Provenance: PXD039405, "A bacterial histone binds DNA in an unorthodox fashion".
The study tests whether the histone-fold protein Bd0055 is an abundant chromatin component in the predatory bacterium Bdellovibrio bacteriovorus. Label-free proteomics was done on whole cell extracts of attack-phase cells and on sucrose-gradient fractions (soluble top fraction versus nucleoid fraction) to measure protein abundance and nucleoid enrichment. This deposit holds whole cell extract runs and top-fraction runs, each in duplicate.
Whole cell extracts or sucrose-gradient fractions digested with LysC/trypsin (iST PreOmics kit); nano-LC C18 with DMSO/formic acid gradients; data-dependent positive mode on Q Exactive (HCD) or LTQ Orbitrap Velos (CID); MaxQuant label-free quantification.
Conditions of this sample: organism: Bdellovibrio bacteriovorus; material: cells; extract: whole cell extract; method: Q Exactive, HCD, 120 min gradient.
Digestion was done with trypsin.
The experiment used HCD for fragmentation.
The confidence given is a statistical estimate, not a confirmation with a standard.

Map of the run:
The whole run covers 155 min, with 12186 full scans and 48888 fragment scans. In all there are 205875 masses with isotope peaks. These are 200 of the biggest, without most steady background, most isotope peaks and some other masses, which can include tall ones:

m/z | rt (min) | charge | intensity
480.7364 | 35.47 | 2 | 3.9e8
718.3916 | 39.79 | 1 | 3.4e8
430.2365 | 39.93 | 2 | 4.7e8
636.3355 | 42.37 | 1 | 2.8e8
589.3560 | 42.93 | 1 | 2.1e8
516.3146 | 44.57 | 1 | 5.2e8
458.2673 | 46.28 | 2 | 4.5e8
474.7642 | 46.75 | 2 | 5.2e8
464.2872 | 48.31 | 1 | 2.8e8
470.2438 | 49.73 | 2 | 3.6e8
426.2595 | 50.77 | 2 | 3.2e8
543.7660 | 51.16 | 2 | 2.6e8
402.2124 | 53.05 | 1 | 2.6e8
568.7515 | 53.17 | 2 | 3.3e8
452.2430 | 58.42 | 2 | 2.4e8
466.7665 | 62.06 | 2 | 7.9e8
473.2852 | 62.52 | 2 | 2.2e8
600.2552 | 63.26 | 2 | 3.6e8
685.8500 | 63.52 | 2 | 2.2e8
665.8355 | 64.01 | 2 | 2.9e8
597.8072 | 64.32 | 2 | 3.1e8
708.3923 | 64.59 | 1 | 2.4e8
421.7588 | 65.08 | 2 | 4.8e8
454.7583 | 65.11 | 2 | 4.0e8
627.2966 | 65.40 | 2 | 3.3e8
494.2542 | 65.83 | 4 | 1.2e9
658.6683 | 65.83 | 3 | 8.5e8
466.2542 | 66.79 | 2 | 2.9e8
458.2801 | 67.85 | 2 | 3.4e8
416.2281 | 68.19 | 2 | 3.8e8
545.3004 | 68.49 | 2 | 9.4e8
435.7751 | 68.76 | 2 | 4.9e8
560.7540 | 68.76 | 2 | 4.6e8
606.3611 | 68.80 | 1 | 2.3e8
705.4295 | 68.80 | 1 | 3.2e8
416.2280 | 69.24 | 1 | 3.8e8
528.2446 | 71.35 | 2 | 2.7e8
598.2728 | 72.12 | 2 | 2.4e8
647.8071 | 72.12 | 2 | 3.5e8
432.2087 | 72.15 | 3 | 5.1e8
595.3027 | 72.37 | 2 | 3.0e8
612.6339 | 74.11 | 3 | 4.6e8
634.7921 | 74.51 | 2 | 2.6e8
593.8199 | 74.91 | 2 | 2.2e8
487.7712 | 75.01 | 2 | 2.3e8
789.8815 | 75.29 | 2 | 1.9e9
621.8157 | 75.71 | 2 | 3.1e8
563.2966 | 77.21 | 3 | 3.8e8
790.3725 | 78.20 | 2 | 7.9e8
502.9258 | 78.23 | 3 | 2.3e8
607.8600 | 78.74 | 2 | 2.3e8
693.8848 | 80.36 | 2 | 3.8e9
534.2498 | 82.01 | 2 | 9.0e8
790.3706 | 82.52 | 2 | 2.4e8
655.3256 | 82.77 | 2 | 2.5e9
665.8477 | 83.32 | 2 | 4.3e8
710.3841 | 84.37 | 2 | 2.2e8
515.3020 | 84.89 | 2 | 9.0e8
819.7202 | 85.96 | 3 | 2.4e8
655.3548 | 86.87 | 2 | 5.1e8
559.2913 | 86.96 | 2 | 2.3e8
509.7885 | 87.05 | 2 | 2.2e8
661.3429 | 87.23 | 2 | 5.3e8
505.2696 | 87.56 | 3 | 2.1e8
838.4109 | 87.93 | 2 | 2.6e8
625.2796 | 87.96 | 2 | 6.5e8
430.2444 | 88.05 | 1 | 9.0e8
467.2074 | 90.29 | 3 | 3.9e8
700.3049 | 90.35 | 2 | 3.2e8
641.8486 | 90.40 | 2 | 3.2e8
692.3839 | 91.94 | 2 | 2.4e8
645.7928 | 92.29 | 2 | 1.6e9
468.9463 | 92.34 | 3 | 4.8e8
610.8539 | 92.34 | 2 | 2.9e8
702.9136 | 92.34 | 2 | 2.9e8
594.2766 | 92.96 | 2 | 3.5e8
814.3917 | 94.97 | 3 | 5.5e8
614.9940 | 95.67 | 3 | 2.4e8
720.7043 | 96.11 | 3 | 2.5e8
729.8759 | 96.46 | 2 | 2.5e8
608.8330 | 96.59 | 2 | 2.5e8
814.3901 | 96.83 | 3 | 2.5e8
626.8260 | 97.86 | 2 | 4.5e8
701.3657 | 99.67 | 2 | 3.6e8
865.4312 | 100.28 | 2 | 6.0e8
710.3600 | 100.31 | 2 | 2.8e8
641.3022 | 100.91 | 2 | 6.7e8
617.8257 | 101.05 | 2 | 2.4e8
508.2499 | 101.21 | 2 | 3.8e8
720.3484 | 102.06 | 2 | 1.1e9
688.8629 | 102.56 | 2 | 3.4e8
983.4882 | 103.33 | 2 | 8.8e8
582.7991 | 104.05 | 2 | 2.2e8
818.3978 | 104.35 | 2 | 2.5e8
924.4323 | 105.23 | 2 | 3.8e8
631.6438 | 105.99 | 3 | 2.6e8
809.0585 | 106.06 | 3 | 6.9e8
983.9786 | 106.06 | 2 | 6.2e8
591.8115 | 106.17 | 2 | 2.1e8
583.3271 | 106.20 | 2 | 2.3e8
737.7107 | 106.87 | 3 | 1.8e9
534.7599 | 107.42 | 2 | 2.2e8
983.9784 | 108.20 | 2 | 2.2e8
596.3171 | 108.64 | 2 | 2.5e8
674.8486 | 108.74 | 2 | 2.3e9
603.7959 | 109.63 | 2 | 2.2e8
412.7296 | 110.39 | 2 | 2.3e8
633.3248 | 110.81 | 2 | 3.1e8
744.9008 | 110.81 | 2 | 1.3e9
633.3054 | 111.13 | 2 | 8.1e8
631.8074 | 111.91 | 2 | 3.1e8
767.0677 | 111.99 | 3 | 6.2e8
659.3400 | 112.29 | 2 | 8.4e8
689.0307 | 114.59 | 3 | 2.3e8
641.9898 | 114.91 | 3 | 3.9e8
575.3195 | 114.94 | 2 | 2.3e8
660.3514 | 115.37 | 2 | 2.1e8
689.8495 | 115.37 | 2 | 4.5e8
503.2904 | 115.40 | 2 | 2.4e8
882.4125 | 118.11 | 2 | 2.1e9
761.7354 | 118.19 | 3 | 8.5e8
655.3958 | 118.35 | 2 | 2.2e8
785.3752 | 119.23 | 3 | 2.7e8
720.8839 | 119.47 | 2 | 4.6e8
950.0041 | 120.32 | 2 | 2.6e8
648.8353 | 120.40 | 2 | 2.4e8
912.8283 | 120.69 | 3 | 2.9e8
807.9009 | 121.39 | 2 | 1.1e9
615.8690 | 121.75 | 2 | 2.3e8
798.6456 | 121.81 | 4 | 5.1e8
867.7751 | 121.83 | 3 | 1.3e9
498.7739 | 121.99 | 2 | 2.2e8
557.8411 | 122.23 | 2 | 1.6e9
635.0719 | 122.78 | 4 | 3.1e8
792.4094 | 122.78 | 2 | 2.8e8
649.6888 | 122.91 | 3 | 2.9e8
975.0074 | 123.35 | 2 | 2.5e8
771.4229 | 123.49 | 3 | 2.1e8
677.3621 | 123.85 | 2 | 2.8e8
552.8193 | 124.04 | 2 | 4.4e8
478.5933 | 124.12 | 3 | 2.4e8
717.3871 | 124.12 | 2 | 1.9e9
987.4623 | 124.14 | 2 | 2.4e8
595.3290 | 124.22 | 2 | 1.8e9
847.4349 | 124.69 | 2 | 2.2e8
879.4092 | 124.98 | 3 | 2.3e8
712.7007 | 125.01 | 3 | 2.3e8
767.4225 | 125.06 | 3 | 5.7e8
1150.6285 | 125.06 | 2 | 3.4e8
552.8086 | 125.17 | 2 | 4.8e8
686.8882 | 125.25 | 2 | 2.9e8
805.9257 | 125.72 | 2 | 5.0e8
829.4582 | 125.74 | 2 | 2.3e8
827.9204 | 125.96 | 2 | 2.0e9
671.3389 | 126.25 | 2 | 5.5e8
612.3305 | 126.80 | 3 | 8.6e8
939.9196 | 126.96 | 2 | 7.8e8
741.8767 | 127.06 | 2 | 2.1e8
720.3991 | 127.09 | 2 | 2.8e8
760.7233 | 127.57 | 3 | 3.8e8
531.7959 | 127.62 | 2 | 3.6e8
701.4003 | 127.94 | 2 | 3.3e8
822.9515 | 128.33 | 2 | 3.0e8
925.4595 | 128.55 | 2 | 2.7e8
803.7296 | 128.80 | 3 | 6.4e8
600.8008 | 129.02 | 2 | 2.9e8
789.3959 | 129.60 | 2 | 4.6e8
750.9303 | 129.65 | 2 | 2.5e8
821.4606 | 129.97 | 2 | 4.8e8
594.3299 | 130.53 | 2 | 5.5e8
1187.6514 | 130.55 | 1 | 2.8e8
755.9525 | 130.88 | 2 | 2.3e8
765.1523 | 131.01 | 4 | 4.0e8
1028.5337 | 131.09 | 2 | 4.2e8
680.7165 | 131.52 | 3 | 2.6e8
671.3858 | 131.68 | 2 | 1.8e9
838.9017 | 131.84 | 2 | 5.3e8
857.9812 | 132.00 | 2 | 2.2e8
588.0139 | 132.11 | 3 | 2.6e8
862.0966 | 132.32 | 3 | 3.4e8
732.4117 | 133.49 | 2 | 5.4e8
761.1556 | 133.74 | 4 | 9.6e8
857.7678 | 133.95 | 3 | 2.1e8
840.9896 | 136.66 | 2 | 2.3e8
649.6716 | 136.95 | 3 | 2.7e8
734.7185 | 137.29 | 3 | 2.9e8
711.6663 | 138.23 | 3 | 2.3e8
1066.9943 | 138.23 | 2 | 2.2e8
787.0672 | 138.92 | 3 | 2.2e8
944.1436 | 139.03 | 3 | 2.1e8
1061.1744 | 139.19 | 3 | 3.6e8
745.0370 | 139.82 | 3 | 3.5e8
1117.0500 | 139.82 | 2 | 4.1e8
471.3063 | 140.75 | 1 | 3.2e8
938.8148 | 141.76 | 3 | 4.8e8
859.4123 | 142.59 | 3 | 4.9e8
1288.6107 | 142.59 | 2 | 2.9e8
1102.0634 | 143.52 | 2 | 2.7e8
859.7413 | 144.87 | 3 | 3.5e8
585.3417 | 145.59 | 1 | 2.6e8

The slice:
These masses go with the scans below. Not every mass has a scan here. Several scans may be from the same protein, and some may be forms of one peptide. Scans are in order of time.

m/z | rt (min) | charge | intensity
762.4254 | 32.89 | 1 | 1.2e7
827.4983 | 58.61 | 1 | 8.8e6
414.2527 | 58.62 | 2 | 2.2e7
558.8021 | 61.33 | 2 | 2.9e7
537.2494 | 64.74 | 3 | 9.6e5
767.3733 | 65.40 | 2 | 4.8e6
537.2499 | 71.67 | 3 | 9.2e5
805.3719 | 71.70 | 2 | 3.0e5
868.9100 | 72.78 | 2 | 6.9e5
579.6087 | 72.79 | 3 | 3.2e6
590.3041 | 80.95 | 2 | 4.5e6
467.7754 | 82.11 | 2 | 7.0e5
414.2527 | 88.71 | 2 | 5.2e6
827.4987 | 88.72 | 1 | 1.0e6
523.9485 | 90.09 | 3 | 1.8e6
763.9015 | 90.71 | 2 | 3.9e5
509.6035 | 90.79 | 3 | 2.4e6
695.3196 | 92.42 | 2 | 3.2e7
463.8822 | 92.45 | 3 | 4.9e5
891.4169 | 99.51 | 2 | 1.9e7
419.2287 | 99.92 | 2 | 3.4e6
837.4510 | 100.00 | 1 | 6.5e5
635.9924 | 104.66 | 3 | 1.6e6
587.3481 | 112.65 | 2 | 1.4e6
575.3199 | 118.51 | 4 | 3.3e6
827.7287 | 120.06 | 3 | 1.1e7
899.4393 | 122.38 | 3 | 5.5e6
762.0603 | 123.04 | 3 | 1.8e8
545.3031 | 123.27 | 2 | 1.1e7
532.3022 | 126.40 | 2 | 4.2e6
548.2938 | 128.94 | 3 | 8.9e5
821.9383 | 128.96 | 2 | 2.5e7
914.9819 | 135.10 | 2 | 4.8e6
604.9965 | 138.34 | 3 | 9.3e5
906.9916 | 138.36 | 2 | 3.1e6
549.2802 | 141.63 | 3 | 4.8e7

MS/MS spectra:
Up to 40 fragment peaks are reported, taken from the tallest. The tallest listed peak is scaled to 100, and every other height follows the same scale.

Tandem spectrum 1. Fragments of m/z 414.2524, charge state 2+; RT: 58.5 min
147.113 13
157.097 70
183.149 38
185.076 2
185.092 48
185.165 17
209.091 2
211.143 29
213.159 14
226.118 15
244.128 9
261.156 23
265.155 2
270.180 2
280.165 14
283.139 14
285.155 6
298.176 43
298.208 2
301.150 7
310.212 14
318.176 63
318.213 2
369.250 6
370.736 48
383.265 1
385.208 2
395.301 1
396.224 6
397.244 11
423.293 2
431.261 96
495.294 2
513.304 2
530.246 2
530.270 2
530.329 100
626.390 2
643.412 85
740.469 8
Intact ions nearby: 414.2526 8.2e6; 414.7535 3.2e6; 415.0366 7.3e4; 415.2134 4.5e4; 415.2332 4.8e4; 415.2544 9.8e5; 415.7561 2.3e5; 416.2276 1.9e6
Candidate peptides:
1) SPLVLGNK, 0.99
Peak identities:
147.113  y_1
157.097  a_2
183.149  int(PL-CO)
185.092  b_2
185.165  int(LV-CO)
211.143  int(PL)
213.159  int(LV)
244.128  y_2-NH3
261.156  y_2
270.180  a_3
280.165  b_3-H2O
285.155  int(LGN)
298.176  b_3
301.150  y_3-NH3
310.212  int(PLV)
318.176  y_3
369.250  a_4
370.736  y_7++
383.265  int(LVLG)
397.244  b_4
423.293  int(PLVL)
431.261  y_4
513.304  y_5-NH3
530.329  y_5
626.390  y_6-NH3
643.412  y_6
740.469  y_7

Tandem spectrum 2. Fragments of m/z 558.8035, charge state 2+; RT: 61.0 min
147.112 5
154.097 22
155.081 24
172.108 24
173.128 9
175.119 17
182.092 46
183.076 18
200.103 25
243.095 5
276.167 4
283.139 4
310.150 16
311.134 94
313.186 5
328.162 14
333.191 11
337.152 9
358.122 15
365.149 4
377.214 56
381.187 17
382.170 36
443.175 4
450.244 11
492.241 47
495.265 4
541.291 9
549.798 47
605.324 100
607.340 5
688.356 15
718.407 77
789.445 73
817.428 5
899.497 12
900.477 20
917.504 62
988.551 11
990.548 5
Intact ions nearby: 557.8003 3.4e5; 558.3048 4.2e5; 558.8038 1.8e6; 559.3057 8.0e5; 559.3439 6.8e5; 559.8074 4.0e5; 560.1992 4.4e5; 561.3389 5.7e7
Candidate peptides:
1) QAQALLDTTR, 0.99
Peak identities:
172.108  a_2
175.119  y_1
182.092  b_2-H2O
183.076  b_2-NH3
200.103  b_2
276.167  y_2
310.150  b_3-H2O
311.134  b_3-NH3
313.186  int(QAL)
328.162  b_3
377.214  y_3
381.187  b_4-H2O
382.170  b_4-NH3
492.241  y_4
549.798  p-H2O++
605.324  y_5
718.407  y_6
789.445  y_7
899.497  y_8-H2O
900.477  y_8-NH3
917.504  y_8

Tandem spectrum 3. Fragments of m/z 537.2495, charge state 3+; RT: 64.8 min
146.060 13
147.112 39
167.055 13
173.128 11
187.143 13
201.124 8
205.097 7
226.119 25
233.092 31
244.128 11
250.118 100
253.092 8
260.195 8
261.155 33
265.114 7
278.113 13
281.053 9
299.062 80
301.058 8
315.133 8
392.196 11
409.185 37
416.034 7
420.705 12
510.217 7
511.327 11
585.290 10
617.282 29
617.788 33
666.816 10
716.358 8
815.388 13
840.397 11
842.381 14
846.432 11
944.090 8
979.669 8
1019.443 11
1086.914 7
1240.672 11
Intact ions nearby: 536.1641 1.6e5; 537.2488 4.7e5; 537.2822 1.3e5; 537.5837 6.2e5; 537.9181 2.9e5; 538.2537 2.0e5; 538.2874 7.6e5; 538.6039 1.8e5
Candidate peptides:
1) NYVTLDHM(+15.99)EVMNK, 0.98
Peak identities:
147.112  y_1
244.128  y_2-NH3
250.118  a_2
261.155  y_2
278.113  b_2
392.196  y_3
510.217  y_8++
617.282  y_10++
617.788  y_10++ iso1
666.816  y_11++
840.397  y_7-CH4SO

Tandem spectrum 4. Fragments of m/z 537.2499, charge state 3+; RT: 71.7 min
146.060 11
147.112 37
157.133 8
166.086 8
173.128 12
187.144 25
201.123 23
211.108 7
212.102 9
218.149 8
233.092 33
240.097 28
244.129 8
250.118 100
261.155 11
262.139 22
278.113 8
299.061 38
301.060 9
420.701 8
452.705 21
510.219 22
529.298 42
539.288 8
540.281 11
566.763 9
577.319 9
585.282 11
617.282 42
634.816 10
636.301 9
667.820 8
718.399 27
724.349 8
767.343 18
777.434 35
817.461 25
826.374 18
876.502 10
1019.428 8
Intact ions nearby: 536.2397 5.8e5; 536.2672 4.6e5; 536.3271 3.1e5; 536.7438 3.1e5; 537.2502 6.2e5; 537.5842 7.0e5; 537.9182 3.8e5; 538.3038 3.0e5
Same precursor as scan 3, but 7 min later. A modification may sit on another residue here, which would move the fragments between the two sites. Shared peaks include scan 3's b_2, y_1, y_2, y_8++ and y_10++.
Candidate peptides:
1) NYVTLDHMEVM(+15.99)NK, 0.85
2) NYVTLDHM(+15.99)EVMNK, 0.10
The site of the modification is ambiguous.
Peak identities, assuming the first:
147.112  y_1
173.128  int(VT-CO)
201.123  int(VT)
244.129  y_2-NH3
250.118  a_2
261.155  y_2
278.113  b_2
452.705  y_7++
510.219  y_8++
566.763  y_9++
585.282  y_10-CH4SO++
617.282  y_10++
636.301  y_5
767.343  y_6
826.374  b_7-NH3
1019.428  y_8

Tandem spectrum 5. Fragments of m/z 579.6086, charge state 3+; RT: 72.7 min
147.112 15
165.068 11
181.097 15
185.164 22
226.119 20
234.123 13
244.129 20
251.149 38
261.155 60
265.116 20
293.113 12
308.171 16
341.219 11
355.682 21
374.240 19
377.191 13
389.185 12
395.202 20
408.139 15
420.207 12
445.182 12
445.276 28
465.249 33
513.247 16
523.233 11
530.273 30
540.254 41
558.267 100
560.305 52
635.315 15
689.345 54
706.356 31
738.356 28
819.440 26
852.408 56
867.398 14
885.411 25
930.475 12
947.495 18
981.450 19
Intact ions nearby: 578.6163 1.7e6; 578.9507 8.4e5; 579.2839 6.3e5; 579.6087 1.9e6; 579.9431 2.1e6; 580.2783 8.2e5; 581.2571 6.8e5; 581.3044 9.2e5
Candidate peptides:
1) LHGSYPTEYEDALNK, 0.99
Peak identities:
147.112  y_1
244.129  y_2-NH3
251.149  b_2
261.155  y_2
265.116  int(EY-CO)
293.113  int(EY)
308.171  b_3
374.240  y_3
377.191  b_4-H2O
395.202  b_4
408.139  int(YED)
445.182  int(HGSY)
445.276  y_4
530.273  a_5
540.254  b_5-H2O
558.267  b_5
560.305  y_5
689.345  y_6
738.356  b_7-H2O
852.408  y_7
867.398  b_8-H2O
885.411  b_8
981.450  y_8

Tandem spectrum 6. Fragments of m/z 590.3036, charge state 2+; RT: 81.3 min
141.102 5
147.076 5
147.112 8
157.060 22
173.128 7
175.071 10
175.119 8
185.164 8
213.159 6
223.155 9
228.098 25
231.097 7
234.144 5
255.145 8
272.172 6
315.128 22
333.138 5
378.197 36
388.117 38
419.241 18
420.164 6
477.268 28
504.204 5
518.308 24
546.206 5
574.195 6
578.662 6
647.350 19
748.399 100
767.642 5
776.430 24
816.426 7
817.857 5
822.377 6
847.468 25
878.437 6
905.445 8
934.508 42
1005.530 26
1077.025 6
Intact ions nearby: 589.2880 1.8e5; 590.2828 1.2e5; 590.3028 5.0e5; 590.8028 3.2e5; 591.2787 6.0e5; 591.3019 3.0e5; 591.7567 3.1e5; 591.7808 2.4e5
Candidate peptides:
1) SSASVTEVFPR, 0.99
Peak identities:
147.076  a_2
157.060  b_2-H2O
175.071  b_2
175.119  y_1
228.098  b_3-H2O
231.097  int(TE)
255.145  y_2-NH3
272.172  y_2
315.128  b_4-H2O
333.138  b_4
419.241  y_3
518.308  y_4
647.350  y_5
748.399  y_6
847.468  y_7
934.508  y_8
1005.530  y_9

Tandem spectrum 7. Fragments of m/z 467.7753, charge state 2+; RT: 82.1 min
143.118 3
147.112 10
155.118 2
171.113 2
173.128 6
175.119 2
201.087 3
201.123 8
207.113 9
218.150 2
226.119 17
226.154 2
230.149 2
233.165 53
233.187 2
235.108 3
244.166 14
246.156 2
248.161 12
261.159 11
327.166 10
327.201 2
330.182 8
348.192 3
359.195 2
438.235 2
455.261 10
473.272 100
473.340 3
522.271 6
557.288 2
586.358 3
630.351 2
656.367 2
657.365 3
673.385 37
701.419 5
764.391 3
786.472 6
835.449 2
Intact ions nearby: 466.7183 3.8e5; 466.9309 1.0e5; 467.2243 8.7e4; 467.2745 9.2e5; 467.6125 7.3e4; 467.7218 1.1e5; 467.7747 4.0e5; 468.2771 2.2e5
Candidate peptides:
1) FLSIPQTK with an M+1 precursor, 0.99
Peak identities:
147.112  y_1
173.128  int(LS-CO)
201.123  int(LS)
226.119  int(PQ)
230.149  y_2-H2O
233.165  a_2
248.161  y_2
261.159  b_2
327.166  int(PQT)
330.182  b_3-H2O
348.192  b_3
359.195  y_3-NH3
455.261  y_4-H2O
473.272  y_4
586.358  y_5
656.367  y_6-NH3
657.365  y_6-NH3 iso1
673.385  y_6
786.472  y_7

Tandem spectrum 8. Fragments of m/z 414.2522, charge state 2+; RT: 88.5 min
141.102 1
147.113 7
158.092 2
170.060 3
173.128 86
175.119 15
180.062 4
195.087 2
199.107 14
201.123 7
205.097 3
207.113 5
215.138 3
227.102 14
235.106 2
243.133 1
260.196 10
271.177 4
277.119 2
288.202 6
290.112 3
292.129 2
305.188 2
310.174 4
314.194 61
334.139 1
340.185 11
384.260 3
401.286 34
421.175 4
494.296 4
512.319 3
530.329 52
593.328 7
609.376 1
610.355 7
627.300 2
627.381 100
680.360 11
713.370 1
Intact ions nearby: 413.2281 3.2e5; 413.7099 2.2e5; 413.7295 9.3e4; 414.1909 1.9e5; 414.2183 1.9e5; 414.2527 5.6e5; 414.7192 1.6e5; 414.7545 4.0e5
Candidate peptides:
1) SIPELLR, 0.99
Peak identities:
158.092  y_1-NH3
173.128  a_2
175.119  y_1
199.107  int(PE-CO)
201.123  b_2
215.138  int(EL-CO)
227.102  int(PE)
243.133  int(EL)
271.177  y_2-NH3
288.202  y_2
305.188  y_5-H2O++
314.194  y_5++
340.185  int(IPE)
384.260  y_3-NH3
401.286  y_3
512.319  y_4-H2O
530.329  y_4
609.376  y_5-H2O
610.355  y_5-NH3
627.381  y_5

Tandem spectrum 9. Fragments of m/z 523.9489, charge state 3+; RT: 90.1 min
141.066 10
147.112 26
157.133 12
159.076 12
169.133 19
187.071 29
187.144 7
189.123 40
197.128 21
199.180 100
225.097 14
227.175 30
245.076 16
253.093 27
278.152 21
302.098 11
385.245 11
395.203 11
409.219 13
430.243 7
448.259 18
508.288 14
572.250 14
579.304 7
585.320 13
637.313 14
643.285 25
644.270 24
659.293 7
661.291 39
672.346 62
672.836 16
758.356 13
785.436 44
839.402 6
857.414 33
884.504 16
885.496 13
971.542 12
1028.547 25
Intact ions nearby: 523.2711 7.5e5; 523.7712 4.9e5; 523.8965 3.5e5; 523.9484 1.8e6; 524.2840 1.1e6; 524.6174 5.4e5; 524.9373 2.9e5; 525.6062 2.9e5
Candidate peptides:
1) IIADEGSVLSHAVMK, 0.99
Peak identities:
147.112  y_1
159.076  int(AD-CO)
187.071  int(AD)
199.180  a_2
225.097  int(SH)
227.175  b_2
245.076  int(DE)
278.152  y_2
302.098  int(DEG)
395.203  int(SHAV)
409.219  int(LSHA)
448.259  y_4
579.304  y_11++
585.320  y_5
672.346  y_6
785.436  y_7
884.504  y_8
971.542  y_9
1028.547  y_10

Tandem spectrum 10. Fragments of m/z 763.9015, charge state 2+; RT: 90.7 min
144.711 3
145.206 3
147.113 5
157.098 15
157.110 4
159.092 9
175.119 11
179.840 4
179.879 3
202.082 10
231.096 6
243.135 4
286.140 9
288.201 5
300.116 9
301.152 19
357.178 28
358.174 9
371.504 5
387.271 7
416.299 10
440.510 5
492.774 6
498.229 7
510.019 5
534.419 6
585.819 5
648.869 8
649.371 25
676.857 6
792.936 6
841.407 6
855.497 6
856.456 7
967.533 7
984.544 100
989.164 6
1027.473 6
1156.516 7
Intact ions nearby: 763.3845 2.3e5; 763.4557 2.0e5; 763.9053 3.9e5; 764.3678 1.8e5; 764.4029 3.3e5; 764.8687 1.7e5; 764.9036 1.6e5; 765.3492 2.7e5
Candidate peptides:
1) GVEAWPAVDADLRK, 0.90
Peak identities:
147.113  y_1
157.098  b_2
159.092  imm. W
286.140  b_3
357.178  b_4
416.299  y_3
492.774  y_9++
585.819  y_10++
676.857  y_12-H2O++
967.533  y_9-NH3
984.544  y_9

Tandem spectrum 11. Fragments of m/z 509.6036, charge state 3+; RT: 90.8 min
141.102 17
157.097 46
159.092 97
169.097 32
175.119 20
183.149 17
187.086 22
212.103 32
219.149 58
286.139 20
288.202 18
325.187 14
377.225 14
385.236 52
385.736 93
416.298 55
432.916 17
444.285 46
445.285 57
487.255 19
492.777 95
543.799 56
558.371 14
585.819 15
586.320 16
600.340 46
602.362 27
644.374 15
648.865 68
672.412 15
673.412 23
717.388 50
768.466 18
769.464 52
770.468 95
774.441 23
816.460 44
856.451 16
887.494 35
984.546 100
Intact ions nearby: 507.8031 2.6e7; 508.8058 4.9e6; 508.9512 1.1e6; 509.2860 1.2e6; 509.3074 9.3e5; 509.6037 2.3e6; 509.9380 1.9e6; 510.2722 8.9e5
The same neutral mass as scan 10, in a different charge state and at about the same time. The peaks in common include scan 10's b_2, b_3, y_3, y_9, y_9++ and y_10++.
Candidate peptides:
1) GVEAWPAVDADLRK, 0.99
Peak identities:
157.097  b_2
159.092  imm. W
286.139  b_3
416.298  y_3
492.777  y_9++
585.819  y_10++
586.320  y_10++ iso1
602.362  y_5
717.388  y_6
816.460  y_7
887.494  y_8
984.546  y_9

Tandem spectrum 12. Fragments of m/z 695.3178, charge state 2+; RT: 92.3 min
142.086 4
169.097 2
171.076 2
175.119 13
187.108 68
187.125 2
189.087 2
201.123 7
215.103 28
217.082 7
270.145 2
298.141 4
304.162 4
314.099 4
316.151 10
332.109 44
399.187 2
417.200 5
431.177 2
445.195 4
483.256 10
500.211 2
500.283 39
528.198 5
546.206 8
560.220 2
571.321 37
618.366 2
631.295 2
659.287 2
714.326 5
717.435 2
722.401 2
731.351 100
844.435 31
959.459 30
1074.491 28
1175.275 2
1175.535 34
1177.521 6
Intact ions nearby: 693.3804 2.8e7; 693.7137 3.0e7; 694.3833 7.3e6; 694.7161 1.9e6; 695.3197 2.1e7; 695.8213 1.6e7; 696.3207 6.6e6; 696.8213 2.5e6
Candidate peptides:
1) DVTDDIC(+57.02)APVER, 0.99
Peak identities:
169.097  int(AP)
175.119  y_1
187.108  a_2
189.087  int(TD-CO)
201.123  int(VT)
215.103  b_2
217.082  int(TD)
298.141  b_3-H2O
304.162  y_2
314.099  int(TDD-H2O)
316.151  b_3
332.109  int(TDD)
431.177  b_4
445.195  int(TDDI)
483.256  y_4-NH3
500.283  y_4
528.198  b_5-H2O
546.206  b_5
571.321  y_5
631.295  a_6
659.287  b_6
714.326  y_6-NH3
731.351  y_6
844.435  y_7
959.459  y_8
1074.491  y_9
1175.535  y_10

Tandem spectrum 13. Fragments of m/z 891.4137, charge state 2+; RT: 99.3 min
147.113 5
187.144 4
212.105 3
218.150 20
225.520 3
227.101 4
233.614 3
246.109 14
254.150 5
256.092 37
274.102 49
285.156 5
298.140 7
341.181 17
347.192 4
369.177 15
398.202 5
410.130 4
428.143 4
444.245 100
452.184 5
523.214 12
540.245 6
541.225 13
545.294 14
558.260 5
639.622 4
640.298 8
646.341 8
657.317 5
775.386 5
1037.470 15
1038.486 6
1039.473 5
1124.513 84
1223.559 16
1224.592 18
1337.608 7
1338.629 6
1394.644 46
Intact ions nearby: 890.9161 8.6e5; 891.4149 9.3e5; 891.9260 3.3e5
Candidate peptides: unassigned

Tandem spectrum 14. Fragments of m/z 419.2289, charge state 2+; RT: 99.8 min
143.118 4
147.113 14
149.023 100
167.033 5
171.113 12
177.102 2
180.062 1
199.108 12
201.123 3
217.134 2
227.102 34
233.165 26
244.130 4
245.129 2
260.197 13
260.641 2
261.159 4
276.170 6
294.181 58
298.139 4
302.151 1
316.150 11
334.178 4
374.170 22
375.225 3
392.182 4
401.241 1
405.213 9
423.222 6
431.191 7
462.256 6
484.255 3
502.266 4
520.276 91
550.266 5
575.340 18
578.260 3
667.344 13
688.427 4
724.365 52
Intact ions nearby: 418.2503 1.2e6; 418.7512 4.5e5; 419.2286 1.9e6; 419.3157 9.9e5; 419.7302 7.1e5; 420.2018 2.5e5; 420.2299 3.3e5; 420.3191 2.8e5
Candidate peptides:
1) IGFPEFK, 0.99
Peak identities:
143.118  a_2
147.113  y_1
171.113  b_2
199.108  int(PE-CO)
217.134  int(FP-CO)
227.102  int(PE)
245.129  int(FP)
260.641  y_4++
276.170  y_2-H2O
294.181  y_2
302.151  int(GFP)
334.178  y_5++
374.170  int(FPE)
405.213  y_3-H2O
423.222  y_3
431.191  int(GFPE)
502.266  y_4-H2O
520.276  y_4
667.344  y_5
724.365  y_6
Likely co-fragmented peptide: FILSDLK, charge 2, m/z 418.25; its peaks: y_2 260.197, b_2 261.159, y_3 375.225, y_4 462.256, y_5 575.340, y_6 688.427

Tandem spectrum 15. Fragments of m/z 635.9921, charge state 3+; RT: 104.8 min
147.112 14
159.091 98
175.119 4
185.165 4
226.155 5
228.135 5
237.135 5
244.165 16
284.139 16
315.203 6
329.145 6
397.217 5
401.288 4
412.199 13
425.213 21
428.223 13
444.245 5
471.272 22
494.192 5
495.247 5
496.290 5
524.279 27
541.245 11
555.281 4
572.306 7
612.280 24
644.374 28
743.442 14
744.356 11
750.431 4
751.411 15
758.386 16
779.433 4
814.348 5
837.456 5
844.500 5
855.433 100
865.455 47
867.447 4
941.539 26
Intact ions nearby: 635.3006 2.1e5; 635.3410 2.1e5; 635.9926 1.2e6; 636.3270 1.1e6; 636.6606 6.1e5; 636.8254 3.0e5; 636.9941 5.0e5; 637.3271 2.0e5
Candidate peptides:
1) STVHVLNNWPWQEAPK, 0.99
Peak identities:
147.112  y_1
159.091  imm. W
226.155  y_2-H2O
228.135  int(LN)
237.135  int(VH)
244.165  y_2
284.139  int(WP)
315.203  y_3
329.145  int(QEA)
397.217  a_4
412.199  int(PWQ)
425.213  b_4
428.223  y_7++
444.245  y_4
496.290  a_5
524.279  b_5
555.281  y_5-NH3
572.306  y_5
612.280  int(PWQEA)
751.411  b_7
758.386  y_6
837.456  a_8
855.433  y_7
865.455  b_8

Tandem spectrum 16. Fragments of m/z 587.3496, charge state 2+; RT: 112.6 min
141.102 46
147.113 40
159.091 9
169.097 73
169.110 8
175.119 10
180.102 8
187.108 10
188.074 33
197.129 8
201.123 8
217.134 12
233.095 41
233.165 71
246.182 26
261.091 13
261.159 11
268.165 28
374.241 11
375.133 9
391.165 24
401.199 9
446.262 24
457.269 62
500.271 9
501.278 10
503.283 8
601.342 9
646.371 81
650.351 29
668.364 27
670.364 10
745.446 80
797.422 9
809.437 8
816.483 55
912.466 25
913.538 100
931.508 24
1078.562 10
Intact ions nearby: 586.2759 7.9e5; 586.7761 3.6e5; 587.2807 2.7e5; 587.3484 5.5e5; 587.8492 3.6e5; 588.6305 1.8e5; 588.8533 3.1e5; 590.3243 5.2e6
Candidate peptides:
1) LFPAVSIAEVK, 0.99
Peak identities:
141.102  int(PA-CO)
147.113  y_1
169.097  int(PA)
187.108  int(VS)
201.123  int(SI)
233.165  a_2
246.182  y_2
261.159  b_2
268.165  int(PAV)
446.262  y_4
457.269  y_9++
646.371  y_6
745.446  y_7
816.483  y_8
913.538  y_9

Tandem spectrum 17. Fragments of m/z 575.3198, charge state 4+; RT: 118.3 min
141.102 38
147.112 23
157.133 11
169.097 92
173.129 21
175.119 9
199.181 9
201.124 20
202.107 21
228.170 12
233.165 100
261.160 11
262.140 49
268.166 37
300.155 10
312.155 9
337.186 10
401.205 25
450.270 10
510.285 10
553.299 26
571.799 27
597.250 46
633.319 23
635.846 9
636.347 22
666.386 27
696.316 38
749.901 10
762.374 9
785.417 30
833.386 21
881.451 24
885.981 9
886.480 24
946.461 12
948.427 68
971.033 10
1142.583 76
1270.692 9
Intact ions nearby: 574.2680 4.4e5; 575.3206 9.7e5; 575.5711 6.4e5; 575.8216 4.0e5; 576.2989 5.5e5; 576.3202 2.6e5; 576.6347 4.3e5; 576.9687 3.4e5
Candidate peptides:
1) LFPAVSIAEVKPVLHVGYDDK with an M+1 precursor, 0.99
Peak identities:
141.102  int(PA-CO)
147.112  y_1
169.097  int(PA)
173.129  int(SI-CO)
201.124  int(SI)
228.170  int(VK)
233.165  a_2
261.160  b_2
262.140  y_2
268.166  int(PAV)
300.155  int(AEV)
401.205  int(SIAE)
571.799  y_10++
597.250  y_5
635.846  y_11++
636.347  y_11++ iso1
696.316  y_6
749.901  y_13++
785.417  y_14++
833.386  y_7
946.461  y_8
1142.583  y_10
1270.692  y_11

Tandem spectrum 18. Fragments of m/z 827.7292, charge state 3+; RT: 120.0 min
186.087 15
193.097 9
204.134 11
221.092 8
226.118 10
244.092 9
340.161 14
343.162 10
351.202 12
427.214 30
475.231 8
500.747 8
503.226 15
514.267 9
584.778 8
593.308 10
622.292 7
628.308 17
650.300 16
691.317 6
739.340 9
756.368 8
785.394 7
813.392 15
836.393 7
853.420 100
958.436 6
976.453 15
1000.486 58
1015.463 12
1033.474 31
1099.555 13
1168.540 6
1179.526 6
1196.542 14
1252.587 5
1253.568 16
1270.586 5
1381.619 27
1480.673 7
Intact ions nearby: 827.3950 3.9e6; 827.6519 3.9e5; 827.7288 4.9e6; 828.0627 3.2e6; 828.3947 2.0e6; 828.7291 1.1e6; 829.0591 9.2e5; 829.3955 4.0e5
Candidate peptides:
1) ENVIHGYYGYGQVFPQNYFGK with an M+1 precursor, 0.99
Peak identities:
186.087  int(GQ)
193.097  int(GY-CO)
204.134  y_2
221.092  int(GY)
226.118  int(PQ)
244.092  b_2
340.161  int(PQN)
343.162  b_3
351.202  y_3
427.214  y_7++
500.747  y_8++
503.226  int(PQNY)
514.267  y_4
593.308  b_5
628.308  y_5
691.317  b_12++
739.340  y_6-NH3
756.368  y_6
785.394  a_7
813.392  b_7
836.393  y_7-NH3
853.420  y_7
958.436  b_8-H2O
976.453  b_8
1000.486  y_8
1015.463  b_9-H2O
1033.474  b_9
1099.555  y_9
1168.540  a_10
1179.526  b_10-NH3
1196.542  b_10
1253.568  b_11
1381.619  b_12
1480.673  b_13

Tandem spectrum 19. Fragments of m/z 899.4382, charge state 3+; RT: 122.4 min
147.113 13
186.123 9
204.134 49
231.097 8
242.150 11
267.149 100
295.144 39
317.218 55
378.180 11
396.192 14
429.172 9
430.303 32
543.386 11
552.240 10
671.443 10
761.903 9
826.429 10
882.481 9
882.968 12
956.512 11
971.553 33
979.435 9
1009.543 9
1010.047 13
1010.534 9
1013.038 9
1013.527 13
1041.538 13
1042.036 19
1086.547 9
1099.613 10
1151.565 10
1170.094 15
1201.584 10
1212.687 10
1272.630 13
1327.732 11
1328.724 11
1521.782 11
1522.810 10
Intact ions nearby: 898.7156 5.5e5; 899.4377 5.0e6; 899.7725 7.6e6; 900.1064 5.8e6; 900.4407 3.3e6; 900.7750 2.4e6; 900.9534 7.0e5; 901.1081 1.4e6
Candidate peptides:
1) FFTEM(+15.99)NFIEGHDLQGQDQIILGK, 0.99
Peak identities:
147.113  y_1
186.123  y_2-H2O
204.134  y_2
231.097  int(TE)
242.150  int(LQ)
267.149  a_2
295.144  b_2
317.218  y_3
378.180  b_3-H2O
396.192  b_3
429.172  int(QGQD)
430.303  y_4
543.386  y_5
671.443  y_6
971.553  y_9
1086.547  y_19++
1099.613  y_10
1201.584  y_21++
1212.687  y_11
1327.732  y_12

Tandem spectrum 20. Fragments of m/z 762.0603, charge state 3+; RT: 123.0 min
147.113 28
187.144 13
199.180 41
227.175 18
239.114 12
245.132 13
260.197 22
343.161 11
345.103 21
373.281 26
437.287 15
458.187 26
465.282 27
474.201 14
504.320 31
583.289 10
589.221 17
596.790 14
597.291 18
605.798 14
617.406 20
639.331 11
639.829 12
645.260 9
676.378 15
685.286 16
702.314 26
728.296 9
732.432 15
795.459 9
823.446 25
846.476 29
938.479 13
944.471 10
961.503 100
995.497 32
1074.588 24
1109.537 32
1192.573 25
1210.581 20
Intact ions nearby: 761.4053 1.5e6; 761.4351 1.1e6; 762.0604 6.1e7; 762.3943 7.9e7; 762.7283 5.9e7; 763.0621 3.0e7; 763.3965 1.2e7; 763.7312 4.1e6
Candidate peptides: unidentified

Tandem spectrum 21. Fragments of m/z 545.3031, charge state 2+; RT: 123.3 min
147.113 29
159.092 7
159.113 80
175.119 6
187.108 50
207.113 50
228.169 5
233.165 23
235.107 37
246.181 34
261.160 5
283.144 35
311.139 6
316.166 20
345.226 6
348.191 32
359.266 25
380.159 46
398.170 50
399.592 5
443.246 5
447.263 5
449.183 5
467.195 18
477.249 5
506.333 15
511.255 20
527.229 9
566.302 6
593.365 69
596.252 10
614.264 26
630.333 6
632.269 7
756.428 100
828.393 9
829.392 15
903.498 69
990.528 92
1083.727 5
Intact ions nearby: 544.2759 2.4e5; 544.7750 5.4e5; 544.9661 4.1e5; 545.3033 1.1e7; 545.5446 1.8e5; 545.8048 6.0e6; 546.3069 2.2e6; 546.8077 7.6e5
Candidate peptides:
1) VSFYSFIVK, 0.99
Peak identities:
147.113  y_1
159.113  a_2
187.108  b_2
207.113  int(SF-CO)
228.169  y_2-H2O
233.165  int(FI-CO)
235.107  int(SF)
246.181  y_2
261.160  int(FI)
283.144  int(FY-CO)
311.139  int(FY)
316.166  b_3-H2O
348.191  int(SFI)
359.266  y_3
380.159  int(SFY-H2O)
398.170  int(SFY)
443.246  y_7-H2O++
447.263  int(SFIV)
506.333  y_4
511.255  int(YSFI)
593.365  y_5
756.428  y_6
903.498  y_7
990.528  y_8

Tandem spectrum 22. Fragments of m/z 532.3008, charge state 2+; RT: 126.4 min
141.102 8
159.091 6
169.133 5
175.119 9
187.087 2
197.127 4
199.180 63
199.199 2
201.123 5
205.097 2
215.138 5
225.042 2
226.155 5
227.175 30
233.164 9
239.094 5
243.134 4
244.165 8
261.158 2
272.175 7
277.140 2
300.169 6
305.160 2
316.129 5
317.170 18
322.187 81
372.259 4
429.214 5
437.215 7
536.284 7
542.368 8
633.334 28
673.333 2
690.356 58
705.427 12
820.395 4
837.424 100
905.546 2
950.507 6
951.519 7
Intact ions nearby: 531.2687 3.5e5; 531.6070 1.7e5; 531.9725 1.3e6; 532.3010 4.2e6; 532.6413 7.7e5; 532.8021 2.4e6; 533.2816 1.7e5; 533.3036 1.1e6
Candidate peptides:
1) LLFGPVDFR, 0.99
Peak identities:
169.133  int(PV-CO)
175.119  y_1
197.127  int(PV)
199.180  a_2
205.097  int(FG)
227.175  b_2
233.164  int(LF-CO)
261.158  int(LF)
305.160  y_2-NH3
317.170  y_5++
322.187  y_2
437.215  y_3
536.284  y_4
633.334  y_5
673.333  y_6-NH3
690.356  y_6
820.395  y_7-NH3
837.424  y_7
950.507  y_8
951.519  y_8 iso1
Likely co-fragmented peptide: LWELFTVYGIKPK, charge 3, m/z 531.97; its peaks: y_2 244.165, b_2 300.169, y_3 372.259, b_3 429.214, y_5 542.368, y_6 705.427, y_8 905.546

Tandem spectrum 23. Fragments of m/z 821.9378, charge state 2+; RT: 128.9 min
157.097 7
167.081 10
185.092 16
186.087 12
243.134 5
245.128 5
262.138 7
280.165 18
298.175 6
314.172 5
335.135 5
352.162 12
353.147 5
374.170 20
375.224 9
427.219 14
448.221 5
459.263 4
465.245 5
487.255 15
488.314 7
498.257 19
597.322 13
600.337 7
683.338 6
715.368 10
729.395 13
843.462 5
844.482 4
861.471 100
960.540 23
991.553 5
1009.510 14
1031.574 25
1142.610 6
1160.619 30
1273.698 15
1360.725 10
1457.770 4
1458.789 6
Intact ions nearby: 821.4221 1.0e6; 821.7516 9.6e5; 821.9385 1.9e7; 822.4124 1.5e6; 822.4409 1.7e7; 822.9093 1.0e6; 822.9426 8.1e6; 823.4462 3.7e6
Candidate peptides:
1) ANPSLEAVPFEILDK, 0.99
Peak identities:
157.097  int(PS-CO)
167.081  int(PS-H2O)
185.092  int(PS)
186.087  b_2
243.134  int(LE)
245.128  int(PF)
262.138  y_2
280.165  int(PSL-H2O)
298.175  int(PSL)
314.172  int(LEA)
352.162  b_4-H2O
353.147  b_4-NH3
374.170  int(PFE)
375.224  y_3
427.219  int(PSLE)
465.245  b_5-H2O
487.255  int(PFEI)
488.314  y_4
498.257  int(PSLEA)
597.322  int(PSLEAV)
600.337  int(PFEIL)
683.338  b_7
715.368  int(PFEILD)
729.395  y_13++
843.462  y_7-H2O
861.471  y_7
960.540  y_8
1009.510  b_10-NH3
1031.574  y_9
1142.610  y_10-H2O
1160.619  y_10
1273.698  y_11
1360.725  y_12
1457.770  y_13

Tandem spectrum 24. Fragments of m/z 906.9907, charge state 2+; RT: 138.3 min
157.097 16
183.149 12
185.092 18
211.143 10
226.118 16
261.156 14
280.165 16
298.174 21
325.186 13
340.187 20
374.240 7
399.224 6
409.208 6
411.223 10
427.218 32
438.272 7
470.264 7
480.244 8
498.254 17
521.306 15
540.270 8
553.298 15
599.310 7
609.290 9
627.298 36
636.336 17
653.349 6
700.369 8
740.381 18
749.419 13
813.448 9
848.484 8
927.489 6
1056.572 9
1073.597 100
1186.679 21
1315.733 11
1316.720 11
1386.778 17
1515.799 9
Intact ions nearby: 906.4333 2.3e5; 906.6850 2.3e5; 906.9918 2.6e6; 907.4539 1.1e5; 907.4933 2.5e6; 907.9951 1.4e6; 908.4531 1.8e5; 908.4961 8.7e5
Candidate peptides:
1) SPLEAELPQVLDFLNK, 0.99
Peak identities:
157.097  a_2
183.149  int(PL-CO)
185.092  b_2
211.143  int(PL)
226.118  int(PQ)
261.156  y_2
280.165  b_3-H2O
298.174  b_3
325.186  int(PQV)
340.187  int(PLE)
374.240  y_3
399.224  a_4
409.208  b_4-H2O
411.223  int(PLEA)
427.218  b_4
438.272  int(LPQV)
470.264  a_5
480.244  b_5-H2O
498.254  b_5
521.306  y_4
553.298  int(PQVLD)
609.290  b_6-H2O
627.298  b_6
636.336  y_5
653.349  int(PLEAEL)
700.369  int(PQVLDF)
740.381  b_7
749.419  y_6
848.484  y_7
1056.572  y_9-NH3
1073.597  y_9
1186.679  y_10
1315.733  y_11
1386.778  y_12
1515.799  y_13

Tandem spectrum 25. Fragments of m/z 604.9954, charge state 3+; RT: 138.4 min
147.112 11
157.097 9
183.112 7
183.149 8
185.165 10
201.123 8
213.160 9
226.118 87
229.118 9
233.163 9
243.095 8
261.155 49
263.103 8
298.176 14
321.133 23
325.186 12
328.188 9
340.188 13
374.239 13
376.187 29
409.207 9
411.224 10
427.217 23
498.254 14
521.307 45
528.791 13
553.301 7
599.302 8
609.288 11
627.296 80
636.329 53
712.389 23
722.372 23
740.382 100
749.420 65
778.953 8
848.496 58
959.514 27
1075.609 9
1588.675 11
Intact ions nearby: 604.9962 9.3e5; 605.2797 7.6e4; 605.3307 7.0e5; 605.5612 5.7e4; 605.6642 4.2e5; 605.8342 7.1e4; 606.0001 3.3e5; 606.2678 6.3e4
Same neutral mass as scan 24, at another charge and at about the same time. The peaks in common include scan 24's b_5, b_6, b_7, y_2, y_3, y_4, y_5 and y_6.
Candidate peptides:
1) SPLEAELPQVLDFLNK, 0.99
Peak identities:
147.112  y_1
157.097  a_2
185.165  int(VL-CO)
201.123  int(LD-CO)
213.160  int(VL)
226.118  int(PQ)
229.118  int(LD)
261.155  y_2
263.103  int(DF)
298.176  b_3
325.186  int(PQV)
328.188  int(VLD)
340.188  int(PLE)
374.239  y_3
376.187  int(LDF)
409.207  b_4-H2O
411.224  int(PLEA)
427.217  b_4
498.254  b_5
521.307  y_4
528.791  y_9-NH3++
553.301  int(PQVLD)
599.302  a_6
609.288  b_6-H2O
627.296  b_6
636.329  y_5
712.389  a_7
722.372  b_7-H2O
740.382  b_7
749.420  y_6
959.514  y_8-NH3

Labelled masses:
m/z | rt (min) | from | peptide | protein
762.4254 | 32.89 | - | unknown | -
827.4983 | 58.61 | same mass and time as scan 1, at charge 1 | SPLVLGNK | Molybdopterin oxidoreductase (Q6MML8)
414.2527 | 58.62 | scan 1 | SPLVLGNK | Molybdopterin oxidoreductase (Q6MML8)
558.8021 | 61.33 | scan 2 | QAQALLDTTR | lolC2
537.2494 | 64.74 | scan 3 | NYVTLDHM(+15.99)EVMNK | Molybdopterin oxidoreductase (Q6MML8)
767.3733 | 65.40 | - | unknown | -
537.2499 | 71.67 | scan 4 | NYVTLDHMEVM(+15.99)NK (site uncertain) | Molybdopterin oxidoreductase (Q6MML8)
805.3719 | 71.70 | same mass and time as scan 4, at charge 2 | NYVTLDHMEVM(+15.99)NK (site uncertain) | Molybdopterin oxidoreductase (Q6MML8)
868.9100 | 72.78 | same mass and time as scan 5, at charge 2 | LHGSYPTEYEDALNK | Peptidase M10 metallopeptidase domain-containing protein (Q6MR24)
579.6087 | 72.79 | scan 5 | LHGSYPTEYEDALNK | Peptidase M10 metallopeptidase domain-containing protein (Q6MR24)
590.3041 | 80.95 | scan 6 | SSASVTEVFPR | lolC2
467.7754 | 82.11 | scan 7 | FLSIPQTK with an M+1 precursor | Putative acetyltransferase (Q6MQ91)
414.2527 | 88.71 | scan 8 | SIPELLR | lolC2
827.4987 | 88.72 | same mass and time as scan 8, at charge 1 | SIPELLR | lolC2
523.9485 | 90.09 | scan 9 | IIADEGSVLSHAVMK | Putative acetyltransferase (Q6MQ91)
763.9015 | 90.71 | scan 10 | GVEAWPAVDADLRK | lolC2
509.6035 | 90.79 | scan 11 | GVEAWPAVDADLRK | lolC2
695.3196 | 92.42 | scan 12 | DVTDDIC(+57.02)APVER | Molybdopterin oxidoreductase (Q6MML8)
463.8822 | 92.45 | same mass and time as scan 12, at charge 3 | DVTDDIC(+57.02)APVER | Molybdopterin oxidoreductase (Q6MML8)
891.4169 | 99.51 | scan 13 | unknown | -
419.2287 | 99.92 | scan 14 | IGFPEFK | Molybdopterin oxidoreductase (Q6MML8)
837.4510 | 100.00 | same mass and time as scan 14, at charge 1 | IGFPEFK | Molybdopterin oxidoreductase (Q6MML8)
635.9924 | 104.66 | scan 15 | STVHVLNNWPWQEAPK | Peptidase M10 metallopeptidase domain-containing protein (Q6MR24)
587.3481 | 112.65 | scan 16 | LFPAVSIAEVK | Molybdopterin oxidoreductase (Q6MML8)
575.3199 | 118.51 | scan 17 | LFPAVSIAEVKPVLHVGYDDK with an M+1 precursor | Molybdopterin oxidoreductase (Q6MML8)
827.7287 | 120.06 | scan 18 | ENVIHGYYGYGQVFPQNYFGK with an M+1 precursor | lolC2
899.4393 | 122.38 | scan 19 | FFTEM(+15.99)NFIEGHDLQGQDQIILGK | lolC2
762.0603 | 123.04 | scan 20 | unknown | -
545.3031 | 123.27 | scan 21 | VSFYSFIVK | lolC2
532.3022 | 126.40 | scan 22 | LLFGPVDFR | Putative acetyltransferase (Q6MQ91)
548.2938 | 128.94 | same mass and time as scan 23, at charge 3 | ANPSLEAVPFEILDK | lolC2
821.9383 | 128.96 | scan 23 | ANPSLEAVPFEILDK | lolC2
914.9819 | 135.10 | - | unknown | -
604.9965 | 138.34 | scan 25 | SPLEAELPQVLDFLNK | Putative acetyltransferase (Q6MQ91)
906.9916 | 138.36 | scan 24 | SPLEAELPQVLDFLNK | Putative acetyltransferase (Q6MQ91)
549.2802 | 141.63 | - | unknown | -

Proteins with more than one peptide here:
- Scans 1, 3, 4, 12, 14, 16 and 17: 6 peptides of Molybdopterin oxidoreductase (Bd1609, Q6MML8). These scans cover residues 5-12, 16-27, 278-297 and 429-449 of its 453 residues.
- Scans 2, 6, 8, 10, 11, 18, 19, 21 and 23: 8 peptides of ABC-type lipoprotein transporter, permease protein (lolC2, Q6MIJ1). These scans cover residues 49-69, 91-110, 130-152, 206-215, 225-253 and 394-400 of its 402 residues.
- Scans 5 and 15: 2 peptides of Peptidase M10 metallopeptidase domain-containing protein (Bd0277, Q6MR24). These scans cover residues 62-76 and 109-124 of its 218 residues.
- Scans 7, 9, 22, 24 and 25: 4 peptides of Putative acetyltransferase (Bd0589, Q6MQ91). These scans cover residues 6-21, 49-63, 184-191 and 326-334 of its 363 residues.